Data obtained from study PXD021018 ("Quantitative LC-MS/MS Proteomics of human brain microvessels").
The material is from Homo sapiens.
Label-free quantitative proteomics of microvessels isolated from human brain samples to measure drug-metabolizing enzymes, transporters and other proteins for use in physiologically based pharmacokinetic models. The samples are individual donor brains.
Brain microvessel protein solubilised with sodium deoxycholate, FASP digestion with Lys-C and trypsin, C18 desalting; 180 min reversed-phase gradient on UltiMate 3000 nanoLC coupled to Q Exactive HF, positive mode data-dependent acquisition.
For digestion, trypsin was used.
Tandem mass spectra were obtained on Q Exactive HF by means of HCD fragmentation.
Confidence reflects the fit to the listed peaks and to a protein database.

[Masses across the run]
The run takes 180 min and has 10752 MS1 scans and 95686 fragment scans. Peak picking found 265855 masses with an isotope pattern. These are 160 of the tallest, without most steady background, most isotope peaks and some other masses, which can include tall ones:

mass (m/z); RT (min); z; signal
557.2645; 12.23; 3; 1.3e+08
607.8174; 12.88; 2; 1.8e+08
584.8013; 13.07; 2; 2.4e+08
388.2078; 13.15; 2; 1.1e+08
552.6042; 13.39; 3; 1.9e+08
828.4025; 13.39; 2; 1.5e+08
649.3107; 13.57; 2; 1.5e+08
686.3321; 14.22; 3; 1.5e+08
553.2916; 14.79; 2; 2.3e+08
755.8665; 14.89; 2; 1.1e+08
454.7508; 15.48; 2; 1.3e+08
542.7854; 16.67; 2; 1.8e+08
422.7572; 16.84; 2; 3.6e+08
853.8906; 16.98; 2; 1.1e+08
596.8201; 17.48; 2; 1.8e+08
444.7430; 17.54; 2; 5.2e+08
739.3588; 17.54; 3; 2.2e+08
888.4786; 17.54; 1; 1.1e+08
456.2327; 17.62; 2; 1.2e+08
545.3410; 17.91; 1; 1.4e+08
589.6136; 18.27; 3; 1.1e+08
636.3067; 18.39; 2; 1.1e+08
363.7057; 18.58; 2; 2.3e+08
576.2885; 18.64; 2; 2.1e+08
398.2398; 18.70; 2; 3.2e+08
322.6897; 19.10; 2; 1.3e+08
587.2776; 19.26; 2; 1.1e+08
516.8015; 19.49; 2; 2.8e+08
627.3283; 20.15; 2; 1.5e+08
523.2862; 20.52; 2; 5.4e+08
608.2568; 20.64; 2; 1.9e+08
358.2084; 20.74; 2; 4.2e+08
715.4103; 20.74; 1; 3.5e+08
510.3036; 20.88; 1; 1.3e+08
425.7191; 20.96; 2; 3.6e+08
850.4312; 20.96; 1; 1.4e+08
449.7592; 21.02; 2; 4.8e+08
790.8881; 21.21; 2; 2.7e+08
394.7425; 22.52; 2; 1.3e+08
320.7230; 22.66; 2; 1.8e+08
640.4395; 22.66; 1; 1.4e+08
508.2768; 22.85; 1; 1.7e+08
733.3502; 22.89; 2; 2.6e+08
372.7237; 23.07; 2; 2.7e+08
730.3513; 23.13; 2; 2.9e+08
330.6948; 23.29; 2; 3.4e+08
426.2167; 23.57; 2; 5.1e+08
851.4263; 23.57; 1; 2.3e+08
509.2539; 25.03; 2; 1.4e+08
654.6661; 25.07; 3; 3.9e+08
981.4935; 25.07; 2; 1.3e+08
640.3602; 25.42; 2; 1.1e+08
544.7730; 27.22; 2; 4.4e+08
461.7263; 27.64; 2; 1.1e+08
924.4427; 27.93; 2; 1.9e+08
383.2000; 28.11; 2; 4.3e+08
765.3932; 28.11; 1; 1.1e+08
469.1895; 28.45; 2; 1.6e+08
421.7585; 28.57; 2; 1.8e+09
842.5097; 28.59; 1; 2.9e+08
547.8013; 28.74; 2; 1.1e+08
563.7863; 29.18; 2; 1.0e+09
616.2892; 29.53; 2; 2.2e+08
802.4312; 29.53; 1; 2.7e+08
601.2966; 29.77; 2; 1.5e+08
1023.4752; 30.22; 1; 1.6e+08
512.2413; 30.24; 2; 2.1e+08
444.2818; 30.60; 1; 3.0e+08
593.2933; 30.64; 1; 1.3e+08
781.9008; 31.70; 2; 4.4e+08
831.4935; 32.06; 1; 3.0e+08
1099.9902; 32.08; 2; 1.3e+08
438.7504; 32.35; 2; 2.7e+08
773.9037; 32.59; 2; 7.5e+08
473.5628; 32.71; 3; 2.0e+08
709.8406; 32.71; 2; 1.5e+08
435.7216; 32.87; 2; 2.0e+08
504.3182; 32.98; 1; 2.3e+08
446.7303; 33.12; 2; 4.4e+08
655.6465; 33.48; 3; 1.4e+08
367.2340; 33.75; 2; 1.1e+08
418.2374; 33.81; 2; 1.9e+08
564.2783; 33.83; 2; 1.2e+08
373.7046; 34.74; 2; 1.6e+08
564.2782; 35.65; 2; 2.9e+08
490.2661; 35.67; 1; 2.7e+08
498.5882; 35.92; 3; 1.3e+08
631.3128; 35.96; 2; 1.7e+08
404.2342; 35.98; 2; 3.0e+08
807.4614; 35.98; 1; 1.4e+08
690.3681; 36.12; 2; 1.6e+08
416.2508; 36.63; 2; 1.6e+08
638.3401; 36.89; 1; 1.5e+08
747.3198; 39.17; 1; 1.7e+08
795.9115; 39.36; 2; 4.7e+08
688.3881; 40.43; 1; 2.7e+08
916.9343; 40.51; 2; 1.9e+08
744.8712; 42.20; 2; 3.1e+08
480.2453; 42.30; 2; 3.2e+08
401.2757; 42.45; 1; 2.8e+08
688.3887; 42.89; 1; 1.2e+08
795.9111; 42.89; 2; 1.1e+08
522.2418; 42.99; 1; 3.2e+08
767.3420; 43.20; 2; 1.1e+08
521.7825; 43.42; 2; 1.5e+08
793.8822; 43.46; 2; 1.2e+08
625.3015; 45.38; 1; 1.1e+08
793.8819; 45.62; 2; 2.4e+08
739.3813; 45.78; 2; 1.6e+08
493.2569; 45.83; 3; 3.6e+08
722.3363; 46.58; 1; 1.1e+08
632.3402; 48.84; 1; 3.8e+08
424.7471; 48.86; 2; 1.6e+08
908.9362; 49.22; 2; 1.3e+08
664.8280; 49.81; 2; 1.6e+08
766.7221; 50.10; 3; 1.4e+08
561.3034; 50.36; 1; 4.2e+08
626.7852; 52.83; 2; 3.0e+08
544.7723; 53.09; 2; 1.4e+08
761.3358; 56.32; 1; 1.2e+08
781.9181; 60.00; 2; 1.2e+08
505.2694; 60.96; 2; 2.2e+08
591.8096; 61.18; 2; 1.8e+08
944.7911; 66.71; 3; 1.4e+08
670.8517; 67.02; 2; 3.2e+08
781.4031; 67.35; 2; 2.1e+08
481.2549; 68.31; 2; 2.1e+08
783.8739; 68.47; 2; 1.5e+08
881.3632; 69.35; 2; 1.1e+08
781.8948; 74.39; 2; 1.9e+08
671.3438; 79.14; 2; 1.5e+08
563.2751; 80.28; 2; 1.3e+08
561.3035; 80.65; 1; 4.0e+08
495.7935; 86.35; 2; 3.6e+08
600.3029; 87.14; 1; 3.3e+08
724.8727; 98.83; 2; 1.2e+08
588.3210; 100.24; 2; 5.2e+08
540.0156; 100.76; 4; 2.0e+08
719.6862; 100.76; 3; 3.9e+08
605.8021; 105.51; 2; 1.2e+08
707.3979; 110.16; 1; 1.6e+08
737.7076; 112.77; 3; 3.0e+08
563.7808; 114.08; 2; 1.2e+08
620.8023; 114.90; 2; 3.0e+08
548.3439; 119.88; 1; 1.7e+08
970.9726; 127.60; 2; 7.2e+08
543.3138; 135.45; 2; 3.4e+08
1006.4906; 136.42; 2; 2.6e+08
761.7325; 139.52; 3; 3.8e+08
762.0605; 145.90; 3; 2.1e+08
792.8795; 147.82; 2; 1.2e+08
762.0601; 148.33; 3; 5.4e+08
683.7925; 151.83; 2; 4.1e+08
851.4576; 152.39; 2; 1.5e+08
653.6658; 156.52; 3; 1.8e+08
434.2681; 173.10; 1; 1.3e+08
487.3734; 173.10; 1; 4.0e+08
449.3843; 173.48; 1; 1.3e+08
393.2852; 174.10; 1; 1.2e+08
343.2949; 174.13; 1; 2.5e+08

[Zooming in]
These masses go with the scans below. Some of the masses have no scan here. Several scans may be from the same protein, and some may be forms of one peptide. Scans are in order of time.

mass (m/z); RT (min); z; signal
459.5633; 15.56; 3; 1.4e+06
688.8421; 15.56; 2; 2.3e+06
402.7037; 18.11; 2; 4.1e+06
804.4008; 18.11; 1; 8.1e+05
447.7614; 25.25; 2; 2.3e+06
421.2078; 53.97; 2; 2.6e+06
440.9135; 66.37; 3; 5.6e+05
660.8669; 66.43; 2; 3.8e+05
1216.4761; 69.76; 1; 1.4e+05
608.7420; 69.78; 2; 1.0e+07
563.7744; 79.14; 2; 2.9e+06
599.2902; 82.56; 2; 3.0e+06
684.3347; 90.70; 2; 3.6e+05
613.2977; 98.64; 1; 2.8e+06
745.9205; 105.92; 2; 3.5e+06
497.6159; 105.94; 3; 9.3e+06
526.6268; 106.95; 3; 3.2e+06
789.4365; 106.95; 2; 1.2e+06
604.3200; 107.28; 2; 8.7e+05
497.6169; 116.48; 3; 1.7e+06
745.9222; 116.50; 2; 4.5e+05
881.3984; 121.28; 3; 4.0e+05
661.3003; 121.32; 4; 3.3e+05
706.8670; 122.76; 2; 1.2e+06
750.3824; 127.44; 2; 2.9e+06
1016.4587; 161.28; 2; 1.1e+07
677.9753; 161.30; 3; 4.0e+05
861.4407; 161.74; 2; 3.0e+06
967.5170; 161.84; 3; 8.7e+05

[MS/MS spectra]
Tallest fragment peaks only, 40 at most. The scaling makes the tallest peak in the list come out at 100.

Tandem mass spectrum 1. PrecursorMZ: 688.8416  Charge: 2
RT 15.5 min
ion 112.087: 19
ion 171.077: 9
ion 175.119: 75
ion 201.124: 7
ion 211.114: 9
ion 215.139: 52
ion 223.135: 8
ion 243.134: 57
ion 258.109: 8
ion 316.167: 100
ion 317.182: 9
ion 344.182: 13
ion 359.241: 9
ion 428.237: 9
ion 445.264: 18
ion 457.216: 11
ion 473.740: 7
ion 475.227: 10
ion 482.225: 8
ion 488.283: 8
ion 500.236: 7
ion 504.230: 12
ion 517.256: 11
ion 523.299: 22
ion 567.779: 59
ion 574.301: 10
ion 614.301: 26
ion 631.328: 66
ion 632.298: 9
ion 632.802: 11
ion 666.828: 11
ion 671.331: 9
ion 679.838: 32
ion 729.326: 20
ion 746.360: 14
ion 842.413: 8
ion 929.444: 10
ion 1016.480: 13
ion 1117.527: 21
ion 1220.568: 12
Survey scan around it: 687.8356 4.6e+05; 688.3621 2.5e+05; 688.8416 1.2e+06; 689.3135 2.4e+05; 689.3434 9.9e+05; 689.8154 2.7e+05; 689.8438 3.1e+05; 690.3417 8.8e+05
Fragment annotation: 175.119 (y1), 631.328 (b6), 567.779 (y10^2), 243.134 (b2), 215.139 (a2), 679.838 (prec-H2O^2), 614.301 (y5-NH3), 1117.527 (y10-NH3), 729.326 (y6-NH3), 112.087 (immonium R-NH3), 445.264 (y3), 746.360 (b7), 344.182 (b3), 1016.480 (y9-NH3), 457.216 (int(GENR)), 517.256 (y9^2), 632.802 (y11^2 M+1), 929.444 (y8-NH3), 574.301 (y4), 428.237 (y3-NH3), 632.298 (y11^2), 842.413 (y7-NH3), 473.740 (y8^2), 500.236 (b5-H2O), 201.124 (int(SL))
Best match: IETSSLDGENRR [99%]
Protein: Nidogen-2 (NID2, Q14112)

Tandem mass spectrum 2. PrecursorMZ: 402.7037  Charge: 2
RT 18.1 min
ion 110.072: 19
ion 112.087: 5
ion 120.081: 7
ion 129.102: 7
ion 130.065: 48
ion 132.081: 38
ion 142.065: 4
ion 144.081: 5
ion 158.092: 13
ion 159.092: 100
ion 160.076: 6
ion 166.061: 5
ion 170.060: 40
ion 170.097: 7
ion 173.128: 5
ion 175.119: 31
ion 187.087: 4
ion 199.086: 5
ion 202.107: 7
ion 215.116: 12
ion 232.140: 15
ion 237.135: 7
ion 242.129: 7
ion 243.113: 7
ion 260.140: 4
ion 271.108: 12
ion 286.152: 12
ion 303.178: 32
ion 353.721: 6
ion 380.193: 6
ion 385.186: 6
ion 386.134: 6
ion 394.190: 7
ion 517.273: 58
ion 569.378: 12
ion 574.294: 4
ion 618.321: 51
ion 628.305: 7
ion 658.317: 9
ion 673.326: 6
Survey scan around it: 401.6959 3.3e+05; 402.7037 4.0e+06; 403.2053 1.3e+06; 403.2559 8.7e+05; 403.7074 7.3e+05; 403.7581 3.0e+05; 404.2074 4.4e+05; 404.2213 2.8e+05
Fragment annotation: 159.092 (immonium W), 517.273 (y5), 618.321 (y6), 303.178 (y3), 175.119 (y1), 232.140 (y2), 158.092 (y1-NH3), 215.116 (y2-NH3), 286.152 (y3-NH3), 394.190 (prec-NH3^2), 112.087 (immonium R-NH3), 260.140 (a2)
Best match: WTDVAGR [99%]
Protein: Nidogen-2 (NID2, Q14112)

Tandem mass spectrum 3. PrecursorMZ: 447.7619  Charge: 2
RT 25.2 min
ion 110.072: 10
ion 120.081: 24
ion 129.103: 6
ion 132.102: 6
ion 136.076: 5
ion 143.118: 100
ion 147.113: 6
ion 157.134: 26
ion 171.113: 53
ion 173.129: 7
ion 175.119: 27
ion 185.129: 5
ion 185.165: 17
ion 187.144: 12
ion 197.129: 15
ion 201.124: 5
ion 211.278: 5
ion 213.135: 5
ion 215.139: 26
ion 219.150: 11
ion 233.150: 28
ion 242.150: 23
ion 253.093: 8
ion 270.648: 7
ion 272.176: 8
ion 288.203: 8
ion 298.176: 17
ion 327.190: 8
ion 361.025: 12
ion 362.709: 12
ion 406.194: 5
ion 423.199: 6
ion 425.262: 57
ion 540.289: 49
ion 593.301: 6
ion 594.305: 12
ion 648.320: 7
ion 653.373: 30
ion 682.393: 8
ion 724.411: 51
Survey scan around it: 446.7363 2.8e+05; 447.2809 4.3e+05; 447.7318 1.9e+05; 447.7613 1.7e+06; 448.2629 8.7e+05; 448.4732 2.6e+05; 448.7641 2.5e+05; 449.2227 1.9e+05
Fragment annotation: 143.118 (a2), 425.262 (y3), 171.113 (b2), 724.411 (y6), 540.289 (y4), 653.373 (y5), 175.119 (y1), 157.134 (int(LA-CO)), 242.150 (b3), 362.709 (y6^2), 110.072 (immonium H), 288.203 (y2), 327.190 (y5^2), 253.093 (int(DH)), 270.648 (y4^2), 185.129 (int(LA))
Best match: GLAIDHIR [99%]
Protein: Nidogen-2 (NID2, Q14112)

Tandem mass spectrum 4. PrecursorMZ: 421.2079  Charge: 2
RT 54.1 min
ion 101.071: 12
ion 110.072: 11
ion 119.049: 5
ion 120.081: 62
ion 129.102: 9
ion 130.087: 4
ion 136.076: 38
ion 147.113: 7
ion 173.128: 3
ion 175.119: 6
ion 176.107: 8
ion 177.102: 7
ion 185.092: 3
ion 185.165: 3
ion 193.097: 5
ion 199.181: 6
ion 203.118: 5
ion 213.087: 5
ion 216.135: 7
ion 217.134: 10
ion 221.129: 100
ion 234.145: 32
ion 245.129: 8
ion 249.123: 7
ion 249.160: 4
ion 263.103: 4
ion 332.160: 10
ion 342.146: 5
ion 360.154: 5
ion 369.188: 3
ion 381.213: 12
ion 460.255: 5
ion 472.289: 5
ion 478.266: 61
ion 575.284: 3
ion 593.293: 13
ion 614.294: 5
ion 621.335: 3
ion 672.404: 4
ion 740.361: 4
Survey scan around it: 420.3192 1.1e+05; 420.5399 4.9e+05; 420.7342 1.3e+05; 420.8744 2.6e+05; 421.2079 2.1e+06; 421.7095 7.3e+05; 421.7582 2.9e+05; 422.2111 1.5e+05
Fragment annotation: 221.129 (a2), 120.081 (immonium F), 478.266 (y4), 234.145 (y2), 593.293 (y5), 381.213 (y3), 217.134 (int(PF-CO)), 332.160 (int(PFS)), 129.102 (y1-H2O), 245.129 (int(PF)), 216.135 (y2-H2O), 249.123 (b2), 147.113 (y1), 460.255 (y4-H2O), 360.154 (int(FDP)), 213.087 (int(DP)), 263.103 (int(FD)), 740.361 (y6), 130.087 (y1-NH3), 575.284 (y5-H2O), 185.092 (int(DP-CO))
Best match: TFDPFSK [99%]
Protein: Nidogen-2 (NID2, Q14112)

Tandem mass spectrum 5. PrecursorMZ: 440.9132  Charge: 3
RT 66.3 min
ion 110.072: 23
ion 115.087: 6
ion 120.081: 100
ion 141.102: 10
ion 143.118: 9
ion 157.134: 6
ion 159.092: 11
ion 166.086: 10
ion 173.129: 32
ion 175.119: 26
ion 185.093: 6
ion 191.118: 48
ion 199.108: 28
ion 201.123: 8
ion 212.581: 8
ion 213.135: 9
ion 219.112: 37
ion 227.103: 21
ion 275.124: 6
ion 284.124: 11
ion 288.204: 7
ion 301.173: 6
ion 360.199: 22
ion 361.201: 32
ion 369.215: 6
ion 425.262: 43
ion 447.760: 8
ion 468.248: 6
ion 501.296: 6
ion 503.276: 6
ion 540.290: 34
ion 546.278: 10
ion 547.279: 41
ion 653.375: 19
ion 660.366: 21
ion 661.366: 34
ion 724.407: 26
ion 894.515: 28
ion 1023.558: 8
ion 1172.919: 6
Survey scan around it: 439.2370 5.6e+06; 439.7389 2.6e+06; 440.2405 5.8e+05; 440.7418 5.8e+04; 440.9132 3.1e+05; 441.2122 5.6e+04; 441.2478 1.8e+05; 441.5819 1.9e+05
Against scan 3, this peptide measures about 426.21 Da heavier. Recurring here: scan 3's y1, y2, y3, y4, y5 and y6.
Fragment annotation: 425.262 (y3), 540.290 (y4), 173.129 (a2), 894.515 (y8), 724.407 (y6), 175.119 (y1), 110.072 (immonium H), 653.375 (y5), 284.124 (int(PEG)), 213.135 (y3^2), 1023.558 (y9), 447.760 (y8^2), 201.123 (b2), 288.204 (y2), 503.276 (y9-H2O^2), 468.248 (int(PEGLA))
Best match: ISPEGLAIDHIR [99%]
Protein: Nidogen-2 (NID2, Q14112)

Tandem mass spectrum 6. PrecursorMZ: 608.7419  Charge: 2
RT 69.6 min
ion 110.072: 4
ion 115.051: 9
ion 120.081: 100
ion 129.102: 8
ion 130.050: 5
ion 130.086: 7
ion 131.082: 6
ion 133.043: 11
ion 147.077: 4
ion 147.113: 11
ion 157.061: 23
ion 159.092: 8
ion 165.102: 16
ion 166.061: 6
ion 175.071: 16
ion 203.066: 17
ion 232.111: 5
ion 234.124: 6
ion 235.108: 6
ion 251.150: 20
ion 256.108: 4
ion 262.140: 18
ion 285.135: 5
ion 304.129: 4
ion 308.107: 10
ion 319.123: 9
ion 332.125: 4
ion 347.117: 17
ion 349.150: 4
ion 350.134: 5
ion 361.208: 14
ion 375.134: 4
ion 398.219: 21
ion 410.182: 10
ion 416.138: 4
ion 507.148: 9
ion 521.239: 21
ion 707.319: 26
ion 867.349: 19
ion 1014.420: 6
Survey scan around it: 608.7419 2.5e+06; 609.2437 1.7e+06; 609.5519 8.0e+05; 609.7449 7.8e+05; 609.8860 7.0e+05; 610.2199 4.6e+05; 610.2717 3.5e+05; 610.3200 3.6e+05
Fragment annotation: 120.081 (immonium F), 707.319 (y5), 521.239 (y4), 867.349 (y6), 262.140 (y2), 203.066 (b2), 347.117 (int(C[Carbamidomethyl]W)), 175.071 (a2), 361.208 (y3), 147.113 (y1), 133.043 (immonium C(cam)), 308.107 (int(FC[Carbamidomethyl])), 507.148 (int(C[Carbamidomethyl]WC[Carbamidomethyl])), 319.123 (int(C[Carbamidomethyl]W-CO)), 159.092 (immonium W), 129.102 (y1-H2O), 130.086 (y1-NH3), 1014.420 (y7), 350.134 (b3), 375.134 (int(C[Carbamidomethyl]VD)), 332.125 (b3-H2O)
Best match: SDFC[Carbamidomethyl]WC[Carbamidomethyl]VDK [99%]
Protein: Nidogen-2 (NID2, Q14112)

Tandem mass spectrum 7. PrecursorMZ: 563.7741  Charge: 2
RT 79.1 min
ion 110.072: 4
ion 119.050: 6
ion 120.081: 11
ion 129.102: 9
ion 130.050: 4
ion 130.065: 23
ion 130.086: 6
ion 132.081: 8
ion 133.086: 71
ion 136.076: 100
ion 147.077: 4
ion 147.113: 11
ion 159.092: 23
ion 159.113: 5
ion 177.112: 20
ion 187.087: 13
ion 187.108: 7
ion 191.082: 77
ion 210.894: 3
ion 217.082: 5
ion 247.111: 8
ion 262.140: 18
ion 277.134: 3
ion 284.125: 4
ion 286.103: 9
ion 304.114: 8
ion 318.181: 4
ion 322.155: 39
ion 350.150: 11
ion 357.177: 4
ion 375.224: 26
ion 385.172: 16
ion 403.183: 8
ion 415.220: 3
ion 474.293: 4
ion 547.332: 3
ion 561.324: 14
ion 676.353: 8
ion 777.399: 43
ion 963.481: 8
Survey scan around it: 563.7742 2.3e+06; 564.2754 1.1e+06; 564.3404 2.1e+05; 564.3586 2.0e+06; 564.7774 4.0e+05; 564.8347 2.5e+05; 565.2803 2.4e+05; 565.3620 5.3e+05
Fragment annotation: 136.076 (immonium Y), 777.399 (y7), 322.155 (a2), 375.224 (y3), 159.092 (immonium W), 262.140 (y2), 561.324 (y5), 350.150 (b2), 147.113 (y1), 129.102 (y1-H2O), 286.103 (int(TDS-H2O)), 963.481 (y8), 676.353 (y6), 304.114 (int(TDS)), 403.183 (int(TDSV)), 187.108 (int(SV)), 130.086 (y1-NH3), 159.113 (int(SV-CO)), 217.082 (int(TD)), 474.293 (y4), 415.220 (int(DSVL))
Best match: YWTDSVLDK [99%]
Protein: Nidogen-2 (NID2, Q14112)

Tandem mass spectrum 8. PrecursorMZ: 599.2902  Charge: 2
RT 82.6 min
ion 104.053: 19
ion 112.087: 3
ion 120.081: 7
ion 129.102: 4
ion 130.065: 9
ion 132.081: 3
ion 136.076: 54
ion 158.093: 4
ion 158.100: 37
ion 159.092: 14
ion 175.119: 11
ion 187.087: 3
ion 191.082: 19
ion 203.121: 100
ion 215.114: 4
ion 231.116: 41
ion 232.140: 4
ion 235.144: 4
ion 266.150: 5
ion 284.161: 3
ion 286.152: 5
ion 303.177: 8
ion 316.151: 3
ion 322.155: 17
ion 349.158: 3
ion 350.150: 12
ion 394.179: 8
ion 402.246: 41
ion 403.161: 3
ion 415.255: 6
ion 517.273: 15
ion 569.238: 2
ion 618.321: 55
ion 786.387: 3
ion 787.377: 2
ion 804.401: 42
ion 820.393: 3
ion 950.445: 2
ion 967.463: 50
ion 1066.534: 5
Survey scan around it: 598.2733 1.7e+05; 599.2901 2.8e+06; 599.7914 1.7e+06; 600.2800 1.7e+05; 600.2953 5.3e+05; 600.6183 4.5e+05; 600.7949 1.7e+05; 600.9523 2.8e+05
Relative to scan 2, this peptide measures about 393.17 Da heavier. Recurring here: scan 2's y1, y2, y3, y5 and y6.
Fragment annotation: 203.121 (a2), 618.321 (y6), 136.076 (immonium Y), 967.463 (y8), 804.401 (y7), 402.246 (y4), 231.116 (b2), 104.053 (immonium M), 322.155 (int(YW-CO)), 517.273 (y5), 159.092 (immonium W), 350.150 (int(YW)), 175.119 (y1), 303.177 (y3), 394.179 (b3), 1066.534 (y9), 286.152 (y3-NH3), 232.140 (y2), 215.114 (y2-NH3), 158.093 (y1-NH3), 403.161 (int(WTD)), 786.387 (y7-H2O), 112.087 (immonium R-NH3), 316.151 (int(TDV)), 950.445 (y8-NH3), 787.377 (y7-NH3)
Best match: MVYWTDVAGR [99%]
Protein: Nidogen-2 (NID2, Q14112)

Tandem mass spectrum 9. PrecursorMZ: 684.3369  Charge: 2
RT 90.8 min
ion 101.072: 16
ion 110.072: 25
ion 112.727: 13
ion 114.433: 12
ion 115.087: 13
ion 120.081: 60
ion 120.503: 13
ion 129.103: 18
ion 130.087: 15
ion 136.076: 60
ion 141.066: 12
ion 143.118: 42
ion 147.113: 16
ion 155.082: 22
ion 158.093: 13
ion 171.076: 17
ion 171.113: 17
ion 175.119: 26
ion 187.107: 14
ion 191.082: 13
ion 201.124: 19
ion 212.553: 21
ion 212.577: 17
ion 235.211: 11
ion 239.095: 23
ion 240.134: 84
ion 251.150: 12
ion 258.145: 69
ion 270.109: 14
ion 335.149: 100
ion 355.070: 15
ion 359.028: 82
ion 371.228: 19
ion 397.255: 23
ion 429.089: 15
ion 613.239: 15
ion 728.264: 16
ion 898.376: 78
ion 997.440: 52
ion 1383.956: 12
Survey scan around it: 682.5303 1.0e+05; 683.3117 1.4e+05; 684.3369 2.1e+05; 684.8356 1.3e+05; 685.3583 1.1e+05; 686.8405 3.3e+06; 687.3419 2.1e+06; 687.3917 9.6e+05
Fragment annotation: 335.149 (y2), 240.134 (b3-H2O), 898.376 (y7), 258.145 (b3), 136.076 (immonium Y), 997.440 (y8), 143.118 (int(GI-CO)), 175.119 (y1), 201.124 (int(SI)), 371.228 (b4), 171.113 (int(GI)), 728.264 (y5), 613.239 (y4), 158.093 (y1-NH3)
Best match: GSIIVGIDYDC[Carbamidomethyl]R [99%]
Protein: Nidogen-2 (NID2, Q14112)

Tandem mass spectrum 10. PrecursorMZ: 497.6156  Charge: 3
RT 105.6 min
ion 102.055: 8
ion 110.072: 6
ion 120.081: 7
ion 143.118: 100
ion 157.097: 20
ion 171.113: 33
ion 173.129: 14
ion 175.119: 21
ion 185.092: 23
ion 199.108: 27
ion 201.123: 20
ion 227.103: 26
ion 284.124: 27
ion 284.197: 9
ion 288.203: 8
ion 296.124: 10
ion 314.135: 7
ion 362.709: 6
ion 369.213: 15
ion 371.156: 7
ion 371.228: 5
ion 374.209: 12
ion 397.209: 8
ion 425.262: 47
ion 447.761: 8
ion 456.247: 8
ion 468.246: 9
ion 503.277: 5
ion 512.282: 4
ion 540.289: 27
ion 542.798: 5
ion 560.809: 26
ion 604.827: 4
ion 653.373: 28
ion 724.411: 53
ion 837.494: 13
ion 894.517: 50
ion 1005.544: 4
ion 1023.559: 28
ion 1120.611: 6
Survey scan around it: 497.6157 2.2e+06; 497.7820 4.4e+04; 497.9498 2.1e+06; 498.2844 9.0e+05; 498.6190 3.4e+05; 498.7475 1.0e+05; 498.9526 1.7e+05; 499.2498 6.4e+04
Against scan 5, the neutral mass is about 170.11 Da heavier. Shared peaks include scan 5's y2, y3, y4, y5, y6, y8, y8^2 and y9. Shifted by that mass: that scan's b2 to 371.228 (b4 here).
Fragment annotation: 143.118 (a2), 724.411 (y6), 894.517 (y8), 425.262 (y3), 171.113 (b2), 653.373 (y5), 1023.559 (y9), 199.108 (int(PE-CO)), 284.124 (int(PEG)), 540.289 (y4), 560.809 (y10^2), 227.103 (int(PE)), 185.092 (int(SP)), 175.119 (y1), 157.097 (int(SP-CO)), 201.123 (int(IS)), 173.129 (int(IS-CO)), 837.494 (y7), 296.124 (int(SPE-H2O)), 284.197 (b3), 468.246 (int(PEGLA)), 288.203 (y2), 102.055 (immonium E), 397.209 (int(PEGL)), 447.761 (y8^2), 314.135 (int(SPE)), 371.156 (int(SPEG)), 362.709 (y6^2), 1120.611 (y10), 110.072 (immonium H), 371.228 (b4), 503.277 (y9-H2O^2), 1005.544 (y9-H2O), 512.282 (y9^2)
Best match: GLISPEGLAIDHIR [99%]
Protein: Nidogen-2 (NID2, Q14112)

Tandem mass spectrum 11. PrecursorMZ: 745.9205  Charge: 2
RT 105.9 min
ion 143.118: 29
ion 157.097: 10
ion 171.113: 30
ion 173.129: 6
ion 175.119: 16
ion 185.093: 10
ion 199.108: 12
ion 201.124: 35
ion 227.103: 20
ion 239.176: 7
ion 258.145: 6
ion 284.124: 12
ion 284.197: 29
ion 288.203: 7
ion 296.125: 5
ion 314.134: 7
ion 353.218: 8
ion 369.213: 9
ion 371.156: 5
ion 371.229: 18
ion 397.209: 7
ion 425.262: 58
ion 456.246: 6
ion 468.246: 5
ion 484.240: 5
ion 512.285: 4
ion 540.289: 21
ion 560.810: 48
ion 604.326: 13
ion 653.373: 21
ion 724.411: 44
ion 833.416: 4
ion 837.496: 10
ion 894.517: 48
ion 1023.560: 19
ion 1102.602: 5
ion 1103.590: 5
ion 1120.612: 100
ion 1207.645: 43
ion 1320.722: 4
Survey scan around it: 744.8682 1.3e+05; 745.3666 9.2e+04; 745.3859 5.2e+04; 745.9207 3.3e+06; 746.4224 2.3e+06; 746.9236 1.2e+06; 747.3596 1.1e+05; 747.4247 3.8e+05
Same neutral mass as scan 10, at another charge and at about the same time. Shared peaks include scan 10's y5, y6, y7, y8, y9, y9^2, y10 and y10^2.
Fragment annotation: 1120.612 (y10), 425.262 (y3), 560.810 (y10^2), 894.517 (y8), 724.411 (y6), 1207.645 (y11), 201.124 (int(IS)), 171.113 (b2), 143.118 (a2), 284.197 (b3), 653.373 (y5), 540.289 (y4), 227.103 (int(PE)), 1023.560 (y9), 371.229 (b4), 175.119 (y1), 604.326 (y11^2), 199.108 (int(PE-CO)), 284.124 (int(PEG)), 837.496 (y7), 185.093 (int(SP)), 157.097 (int(SP-CO)), 353.218 (b4-H2O), 288.203 (y2), 314.134 (int(SPE)), 397.209 (int(PEGL)), 173.129 (int(IS-CO)), 1103.590 (y10-NH3), 1102.602 (y10-H2O), 371.156 (int(SPEG)), 468.246 (int(PEGLA)), 296.125 (int(SPE-H2O)), 1320.722 (y12), 512.285 (y9^2)
Best match: GLISPEGLAIDHIR [99%]
Protein: Nidogen-2 (NID2, Q14112)

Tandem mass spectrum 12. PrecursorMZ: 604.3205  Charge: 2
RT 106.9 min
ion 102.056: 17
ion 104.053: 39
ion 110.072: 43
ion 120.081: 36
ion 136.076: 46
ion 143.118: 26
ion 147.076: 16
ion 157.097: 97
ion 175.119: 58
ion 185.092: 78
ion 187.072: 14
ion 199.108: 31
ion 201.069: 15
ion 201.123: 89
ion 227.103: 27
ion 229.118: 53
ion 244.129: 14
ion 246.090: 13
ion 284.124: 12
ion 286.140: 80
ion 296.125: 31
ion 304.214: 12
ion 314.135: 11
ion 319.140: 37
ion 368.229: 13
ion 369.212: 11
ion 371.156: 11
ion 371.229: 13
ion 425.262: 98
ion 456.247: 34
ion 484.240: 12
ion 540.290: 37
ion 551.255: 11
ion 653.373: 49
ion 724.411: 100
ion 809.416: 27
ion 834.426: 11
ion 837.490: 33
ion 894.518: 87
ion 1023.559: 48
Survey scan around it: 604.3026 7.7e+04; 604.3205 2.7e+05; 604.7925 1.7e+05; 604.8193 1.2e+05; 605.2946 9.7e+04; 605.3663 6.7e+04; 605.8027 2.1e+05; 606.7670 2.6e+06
Against scan 5, this peptide measures about 113.09 Da lighter. Recurring here: that scan's y1, y3, y4, y5, y6, y8 and y9.
Fragment annotation: 724.411 (y6), 425.262 (y3), 157.097 (a2), 201.123 (int(ID-CO)), 894.518 (y8), 286.140 (a3), 185.092 (b2), 175.119 (y1), 229.118 (int(ID)), 653.373 (y5), 1023.559 (y9), 110.072 (immonium H), 540.290 (y4), 456.247 (a5), 837.490 (y7), 296.125 (b3-H2O), 199.108 (int(PE-CO)), 227.103 (int(PE)), 102.056 (immonium E), 187.072 (int(EG)), 284.124 (int(PEG)), 484.240 (b5), 314.135 (b3), 371.156 (b4)
Best match: SPEGLAIDHIR [90%]
Protein: Nidogen-2 (NID2, Q14112)

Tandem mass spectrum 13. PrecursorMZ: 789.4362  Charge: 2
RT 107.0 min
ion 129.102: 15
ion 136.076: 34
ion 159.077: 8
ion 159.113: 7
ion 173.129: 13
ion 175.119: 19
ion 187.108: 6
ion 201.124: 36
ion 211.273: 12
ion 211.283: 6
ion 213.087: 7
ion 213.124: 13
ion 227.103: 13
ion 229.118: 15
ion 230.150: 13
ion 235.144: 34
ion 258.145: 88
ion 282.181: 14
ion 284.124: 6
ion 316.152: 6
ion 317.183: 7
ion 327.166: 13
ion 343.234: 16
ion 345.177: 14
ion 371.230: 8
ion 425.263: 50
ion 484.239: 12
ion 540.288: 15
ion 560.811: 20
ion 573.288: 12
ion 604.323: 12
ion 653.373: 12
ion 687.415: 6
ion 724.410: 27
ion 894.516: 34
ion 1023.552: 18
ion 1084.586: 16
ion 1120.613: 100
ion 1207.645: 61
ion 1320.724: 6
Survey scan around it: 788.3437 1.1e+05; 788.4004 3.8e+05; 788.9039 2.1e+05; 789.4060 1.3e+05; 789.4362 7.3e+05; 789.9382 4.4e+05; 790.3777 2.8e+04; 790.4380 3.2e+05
Relative to scan 11, the neutral mass is about 87.03 Da heavier. Shared peaks include scan 11's y6, y8, y9, y10, y10^2, y11, y11^2 and y12. Shifted by that mass: scan 11's b2 to 258.145 (b3 here), b3 to 371.230 (b4 here).
Fragment annotation: 1120.613 (y10), 258.145 (b3), 1207.645 (y11), 425.263 (y3), 201.124 (int(IS)), 894.516 (y8), 724.410 (y6), 560.811 (y10^2), 175.119 (y1), 1023.552 (y9), 343.234 (a4), 540.288 (y4), 229.118 (int(ID)), 230.150 (a3), 173.129 (int(IS-CO)), 227.103 (int(PE)), 653.373 (y5), 604.323 (y11^2), 371.230 (b4), 1320.724 (y12), 284.124 (int(PEG))
Best match: SGLISPEGLAIDHIR [99%]
Protein: Nidogen-2 (NID2, Q14112)

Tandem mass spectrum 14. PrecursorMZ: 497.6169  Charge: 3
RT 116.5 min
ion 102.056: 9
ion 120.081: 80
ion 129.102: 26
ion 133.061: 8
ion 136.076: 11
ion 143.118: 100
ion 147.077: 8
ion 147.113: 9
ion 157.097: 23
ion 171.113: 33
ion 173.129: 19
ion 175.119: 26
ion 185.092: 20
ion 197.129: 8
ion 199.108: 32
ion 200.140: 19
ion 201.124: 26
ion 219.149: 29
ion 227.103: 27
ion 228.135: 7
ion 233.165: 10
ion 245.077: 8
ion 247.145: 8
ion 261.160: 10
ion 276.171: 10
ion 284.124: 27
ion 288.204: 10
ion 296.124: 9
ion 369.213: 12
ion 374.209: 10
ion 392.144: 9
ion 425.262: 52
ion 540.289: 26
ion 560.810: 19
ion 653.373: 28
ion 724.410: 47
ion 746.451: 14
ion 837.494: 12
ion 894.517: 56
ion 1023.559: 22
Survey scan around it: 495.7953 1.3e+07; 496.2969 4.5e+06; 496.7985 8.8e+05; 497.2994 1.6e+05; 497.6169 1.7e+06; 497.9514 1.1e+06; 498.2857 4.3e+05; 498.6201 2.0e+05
The same neutral mass as scan 11, at another charge, but 11 min later. Recurring here: that scan's y3, y4, y5, y6, y7, y8, y9 and y10^2.
Fragment annotation: 143.118 (a2), 894.517 (y8), 425.262 (y3), 724.410 (y6), 171.113 (b2), 199.108 (int(PE-CO)), 653.373 (y5), 284.124 (int(PEG)), 227.103 (int(PE)), 540.289 (y4), 175.119 (y1), 201.124 (int(IS)), 157.097 (int(SP-CO)), 1023.559 (y9), 185.092 (int(SP)), 560.810 (y10^2), 173.129 (int(IS-CO)), 837.494 (y7), 288.204 (y2), 102.056 (immonium E)
Best match: GLISPEGLAIDHIR [99%]
Protein: Nidogen-2 (NID2, Q14112)

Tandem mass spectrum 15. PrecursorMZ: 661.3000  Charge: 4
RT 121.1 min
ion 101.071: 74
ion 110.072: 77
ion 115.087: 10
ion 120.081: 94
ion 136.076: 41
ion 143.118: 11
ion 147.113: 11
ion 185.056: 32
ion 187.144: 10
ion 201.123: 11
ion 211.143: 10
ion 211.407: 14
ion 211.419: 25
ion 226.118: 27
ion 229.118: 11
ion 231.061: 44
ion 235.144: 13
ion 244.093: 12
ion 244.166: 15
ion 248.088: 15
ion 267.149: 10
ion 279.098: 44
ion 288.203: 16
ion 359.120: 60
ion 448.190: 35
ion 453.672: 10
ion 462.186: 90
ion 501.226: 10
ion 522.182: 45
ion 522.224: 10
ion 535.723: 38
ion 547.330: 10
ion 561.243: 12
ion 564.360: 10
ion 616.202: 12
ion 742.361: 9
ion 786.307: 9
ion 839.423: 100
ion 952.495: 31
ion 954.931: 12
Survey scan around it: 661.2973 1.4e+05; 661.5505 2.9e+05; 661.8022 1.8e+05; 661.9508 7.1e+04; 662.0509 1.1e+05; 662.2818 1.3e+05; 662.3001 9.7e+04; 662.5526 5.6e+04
Fragment annotation: 839.423 (y7), 120.081 (immonium F), 110.072 (immonium H), 101.071 (immonium Q), 359.120 (b3), 522.182 (b4), 231.061 (b2), 136.076 (immonium Y), 952.495 (y8), 226.118 (int(PQ)), 244.093 (int(DQ)), 616.202 (int(PQC[Carbamidomethyl]DD)), 229.118 (int(DL)), 147.113 (y1), 201.123 (int(DL-CO)), 501.226 (y4), 211.143 (int(IP)), 742.361 (y6)
Best match: DDQYVPQC[Carbamidomethyl]DDLGHFIPLQC[Carbamidomethyl]HGK [90%]
Protein: Nidogen-2 (NID2, Q14112)

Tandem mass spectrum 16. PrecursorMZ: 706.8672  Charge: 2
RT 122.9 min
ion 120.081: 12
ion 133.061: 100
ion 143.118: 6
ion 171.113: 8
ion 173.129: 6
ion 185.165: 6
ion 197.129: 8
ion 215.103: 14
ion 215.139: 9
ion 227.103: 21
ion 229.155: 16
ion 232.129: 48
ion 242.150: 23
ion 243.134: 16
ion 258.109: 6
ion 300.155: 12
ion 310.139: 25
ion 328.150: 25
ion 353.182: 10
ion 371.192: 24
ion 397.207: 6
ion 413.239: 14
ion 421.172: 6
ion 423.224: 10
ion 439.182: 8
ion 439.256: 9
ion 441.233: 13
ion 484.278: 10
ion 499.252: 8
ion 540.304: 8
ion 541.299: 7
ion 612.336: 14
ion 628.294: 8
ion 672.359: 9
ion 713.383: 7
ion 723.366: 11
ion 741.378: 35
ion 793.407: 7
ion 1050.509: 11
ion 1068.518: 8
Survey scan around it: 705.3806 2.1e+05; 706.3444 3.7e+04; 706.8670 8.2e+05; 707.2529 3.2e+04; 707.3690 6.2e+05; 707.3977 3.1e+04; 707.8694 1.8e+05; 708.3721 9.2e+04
Fragment annotation: 133.061 (y1), 232.129 (y2), 741.378 (b8), 310.139 (int(PET-H2O)), 328.150 (int(PET)), 371.192 (b4), 242.150 (b3), 227.103 (int(EP)), 243.134 (int(LE)), 215.103 (y2-NH3), 413.239 (int(GLEL)), 612.336 (b7), 441.233 (int(PETI)), 300.155 (int(GLE)), 1050.509 (b11-H2O), 723.366 (b8-H2O), 353.182 (b4-H2O), 484.278 (b5), 672.359 (y6), 215.139 (int(TI)), 540.304 (int(PETIV)), 171.113 (int(GL)), 1068.518 (b11), 197.129 (int(TI-H2O)), 713.383 (a8), 541.299 (b6), 258.109 (int(GAE)), 143.118 (int(GL-CO))
Best match: AGLELGAEPETIVN [99%]
Protein: Nidogen-2 (NID2, Q14112)

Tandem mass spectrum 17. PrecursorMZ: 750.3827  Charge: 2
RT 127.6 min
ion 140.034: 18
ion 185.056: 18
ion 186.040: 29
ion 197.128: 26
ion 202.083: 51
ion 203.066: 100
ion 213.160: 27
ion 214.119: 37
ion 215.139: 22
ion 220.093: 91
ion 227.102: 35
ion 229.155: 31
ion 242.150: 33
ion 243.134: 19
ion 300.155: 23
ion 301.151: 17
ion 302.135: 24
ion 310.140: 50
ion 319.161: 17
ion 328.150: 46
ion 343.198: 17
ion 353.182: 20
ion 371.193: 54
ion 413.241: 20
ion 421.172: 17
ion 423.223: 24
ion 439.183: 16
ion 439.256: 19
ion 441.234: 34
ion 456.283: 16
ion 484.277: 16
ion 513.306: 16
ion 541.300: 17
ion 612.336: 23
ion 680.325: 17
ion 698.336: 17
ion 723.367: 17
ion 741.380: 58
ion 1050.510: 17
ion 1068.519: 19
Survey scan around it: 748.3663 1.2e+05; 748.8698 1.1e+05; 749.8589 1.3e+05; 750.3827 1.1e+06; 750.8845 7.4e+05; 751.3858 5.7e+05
Relative to scan 16, this peptide measures about 87.03 Da heavier. Shared peaks include scan 16's b3, b4, b5, b6, b7, b8 and b11. Shifted by that mass: scan 16's y1 to 220.093 (y2 here), y2 to 319.161 (y3 here).
Fragment annotation: 203.066 (y2-NH3), 220.093 (y2), 741.380 (b8), 371.193 (b4), 202.083 (y2-H2O), 310.140 (int(PET-H2O)), 328.150 (int(PET)), 214.119 (int(VN)), 227.102 (int(EP)), 441.234 (int(PETI)), 242.150 (b3), 213.160 (int(IV)), 197.128 (int(TI-H2O)), 302.135 (y3-NH3), 300.155 (int(GLE)), 612.336 (b7), 215.139 (int(TI)), 413.241 (int(GLEL)), 353.182 (b4-H2O), 1068.519 (b11), 243.134 (int(LE)), 541.300 (b6), 301.151 (y3-H2O), 319.161 (y3), 343.198 (a4), 1050.510 (b11-H2O), 723.367 (b8-H2O), 484.277 (b5), 513.306 (a6), 456.283 (a5)
Best match: AGLELGAEPETIVNS [99%]
Protein: Nidogen-2 (NID2, Q14112)

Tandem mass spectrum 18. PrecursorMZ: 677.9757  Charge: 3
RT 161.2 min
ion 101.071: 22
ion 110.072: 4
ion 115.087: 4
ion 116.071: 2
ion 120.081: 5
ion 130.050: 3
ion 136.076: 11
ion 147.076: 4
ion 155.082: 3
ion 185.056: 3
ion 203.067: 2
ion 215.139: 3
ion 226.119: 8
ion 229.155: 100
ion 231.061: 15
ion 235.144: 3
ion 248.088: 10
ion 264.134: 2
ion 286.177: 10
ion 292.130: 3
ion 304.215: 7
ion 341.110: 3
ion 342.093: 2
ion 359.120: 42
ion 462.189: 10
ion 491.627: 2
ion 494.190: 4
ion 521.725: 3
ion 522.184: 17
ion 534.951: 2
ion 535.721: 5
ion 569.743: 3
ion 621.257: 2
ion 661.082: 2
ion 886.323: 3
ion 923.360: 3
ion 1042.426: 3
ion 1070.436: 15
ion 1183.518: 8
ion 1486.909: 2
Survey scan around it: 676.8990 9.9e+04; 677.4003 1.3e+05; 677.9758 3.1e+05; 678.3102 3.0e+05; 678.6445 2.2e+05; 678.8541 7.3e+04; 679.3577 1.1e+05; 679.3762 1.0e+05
Compared with scan 15, this peptide measures about 610.27 Da lighter. The peaks in common include that scan's b2, b3 and b4. Moved by the same mass: that scan's y7 to 229.155 (y2 here).
Fragment annotation: 229.155 (y2), 359.120 (b3), 101.071 (immonium Q), 522.184 (b4), 231.061 (b2), 136.076 (immonium Y), 226.119 (int(PQ)), 120.081 (immonium F), 110.072 (immonium H), 494.190 (a4), 341.110 (b3-H2O), 292.130 (int(QY)), 621.257 (b5), 342.093 (b3-NH3), 203.067 (a2), 264.134 (int(QY-CO))
Best match: DDQYVPQC[Carbamidomethyl]DDLGHFIPL [90%]
Protein: Nidogen-2 (NID2, Q14112)

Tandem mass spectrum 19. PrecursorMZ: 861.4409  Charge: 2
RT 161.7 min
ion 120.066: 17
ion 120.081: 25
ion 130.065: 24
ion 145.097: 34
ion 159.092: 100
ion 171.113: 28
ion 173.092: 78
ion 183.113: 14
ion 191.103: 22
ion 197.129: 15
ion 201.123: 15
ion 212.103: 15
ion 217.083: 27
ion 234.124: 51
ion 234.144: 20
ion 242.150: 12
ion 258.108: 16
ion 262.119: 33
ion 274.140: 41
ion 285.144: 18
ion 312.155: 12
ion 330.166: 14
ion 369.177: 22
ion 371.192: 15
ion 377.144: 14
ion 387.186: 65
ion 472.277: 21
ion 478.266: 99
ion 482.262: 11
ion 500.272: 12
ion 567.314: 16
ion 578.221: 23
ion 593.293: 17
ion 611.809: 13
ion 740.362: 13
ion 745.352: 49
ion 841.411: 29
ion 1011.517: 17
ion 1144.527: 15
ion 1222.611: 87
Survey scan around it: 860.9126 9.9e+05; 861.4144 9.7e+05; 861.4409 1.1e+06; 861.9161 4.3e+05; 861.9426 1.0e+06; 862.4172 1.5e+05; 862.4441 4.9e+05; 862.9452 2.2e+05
Relative to scan 4, the neutral mass is about 880.47 Da heavier. The peaks in common include that scan's y2, y4, y5 and y6.
Fragment annotation: 478.266 (y4), 1222.611 (y11), 387.186 (b4), 841.411 (y7), 171.113 (int(IG)), 217.083 (b2), 120.081 (immonium F), 369.177 (b4-H2O), 472.277 (a5), 234.144 (y2), 1011.517 (y9), 593.293 (y5), 212.103 (int(PN)), 330.166 (b3), 611.809 (y11^2), 740.362 (y6), 500.272 (b5), 312.155 (b3-H2O), 482.262 (b5-H2O)
Best match: TDIGLPNGLTFDPFSK [99%]
Protein: Nidogen-2 (NID2, Q14112)

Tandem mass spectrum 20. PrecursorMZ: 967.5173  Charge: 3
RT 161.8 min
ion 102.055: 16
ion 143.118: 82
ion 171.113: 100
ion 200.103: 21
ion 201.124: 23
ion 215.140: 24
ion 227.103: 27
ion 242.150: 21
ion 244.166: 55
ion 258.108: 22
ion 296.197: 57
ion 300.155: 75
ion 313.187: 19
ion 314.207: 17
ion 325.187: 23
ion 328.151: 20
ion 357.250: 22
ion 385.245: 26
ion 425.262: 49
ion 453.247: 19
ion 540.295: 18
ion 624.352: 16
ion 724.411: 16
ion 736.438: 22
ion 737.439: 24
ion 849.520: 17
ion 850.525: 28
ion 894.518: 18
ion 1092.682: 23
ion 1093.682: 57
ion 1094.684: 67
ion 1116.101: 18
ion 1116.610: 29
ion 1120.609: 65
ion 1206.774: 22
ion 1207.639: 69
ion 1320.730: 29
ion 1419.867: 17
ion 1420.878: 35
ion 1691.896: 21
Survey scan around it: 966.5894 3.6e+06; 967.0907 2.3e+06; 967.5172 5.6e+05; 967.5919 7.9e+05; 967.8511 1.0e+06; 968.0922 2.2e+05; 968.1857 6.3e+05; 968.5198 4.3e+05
Relative to scan 13, the neutral mass is about 1322.67 Da heavier. Recurring here: that scan's y3, y4, y6, y8, y10, y11 and y12.
Fragment annotation: 171.113 (b2), 143.118 (a2), 300.155 (b3), 1207.639 (y11), 1120.609 (y10), 296.197 (int(TIV-H2O)), 425.262 (y3), 1320.730 (y12), 1116.610 (y21^2 M+1), 227.103 (int(EP)), 215.140 (int(TI)), 201.124 (int(IS)), 258.108 (int(GAE)), 1691.896 (y16), 242.150 (int(LGA)), 328.151 (int(PET)), 1116.101 (y21^2), 894.518 (y8), 540.295 (y4), 314.207 (int(TIV)), 724.411 (y6), 102.055 (immonium E)
Best match: GLELGAEPETIVNSGLISPEGLAIDHIR [90%]
Protein: Nidogen-2 (NID2, Q14112)

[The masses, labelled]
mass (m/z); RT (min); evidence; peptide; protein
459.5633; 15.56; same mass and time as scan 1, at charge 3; IETSSLDGENRR; NID2
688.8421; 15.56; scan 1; IETSSLDGENRR; NID2
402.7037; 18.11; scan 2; WTDVAGR; NID2
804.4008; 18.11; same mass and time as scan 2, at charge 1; WTDVAGR; NID2
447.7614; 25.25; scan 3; GLAIDHIR; NID2
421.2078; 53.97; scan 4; TFDPFSK; NID2
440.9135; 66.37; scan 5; ISPEGLAIDHIR; NID2
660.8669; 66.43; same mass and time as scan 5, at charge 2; ISPEGLAIDHIR; NID2
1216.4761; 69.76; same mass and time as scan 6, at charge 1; SDFC[Carbamidomethyl]WC[Carbamidomethyl]VDK; NID2
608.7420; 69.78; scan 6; SDFC[Carbamidomethyl]WC[Carbamidomethyl]VDK; NID2
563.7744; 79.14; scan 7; YWTDSVLDK; NID2
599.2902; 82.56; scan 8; MVYWTDVAGR; NID2
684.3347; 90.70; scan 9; GSIIVGIDYDC[Carbamidomethyl]R; NID2
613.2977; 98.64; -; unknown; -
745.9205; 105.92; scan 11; GLISPEGLAIDHIR; NID2
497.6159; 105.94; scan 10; GLISPEGLAIDHIR; NID2
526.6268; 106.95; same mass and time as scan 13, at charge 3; SGLISPEGLAIDHIR; NID2
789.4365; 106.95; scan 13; SGLISPEGLAIDHIR; NID2
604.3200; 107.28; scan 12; SPEGLAIDHIR; NID2
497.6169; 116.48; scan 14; GLISPEGLAIDHIR; NID2
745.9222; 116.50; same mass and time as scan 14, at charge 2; GLISPEGLAIDHIR; NID2
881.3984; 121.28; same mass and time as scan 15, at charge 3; DDQYVPQC[Carbamidomethyl]DDLGHFIPLQC[Carbamidomethyl]HGK; NID2
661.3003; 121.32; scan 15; DDQYVPQC[Carbamidomethyl]DDLGHFIPLQC[Carbamidomethyl]HGK; NID2
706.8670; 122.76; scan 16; AGLELGAEPETIVN; NID2
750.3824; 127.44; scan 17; AGLELGAEPETIVNS; NID2
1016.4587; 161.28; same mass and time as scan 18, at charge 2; DDQYVPQC[Carbamidomethyl]DDLGHFIPL; NID2
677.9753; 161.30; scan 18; DDQYVPQC[Carbamidomethyl]DDLGHFIPL; NID2
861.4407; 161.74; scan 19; TDIGLPNGLTFDPFSK; NID2
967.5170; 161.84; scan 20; GLELGAEPETIVNSGLISPEGLAIDHIR; NID2

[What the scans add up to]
- Scans 1, 2, 3, 4, 5, 6, 7, 8, 9, 10, 11, 12, 13, 14, 15, 16, 17, 18, 19 and 20: 18 peptides of Nidogen-2 (NID2, Q14112). These scans cover residues 1036-1066, 1141-1152, 1155-1164, 1169-1197, 1201-1209, 1255-1266 and 1271-1286 of its 1375 residues.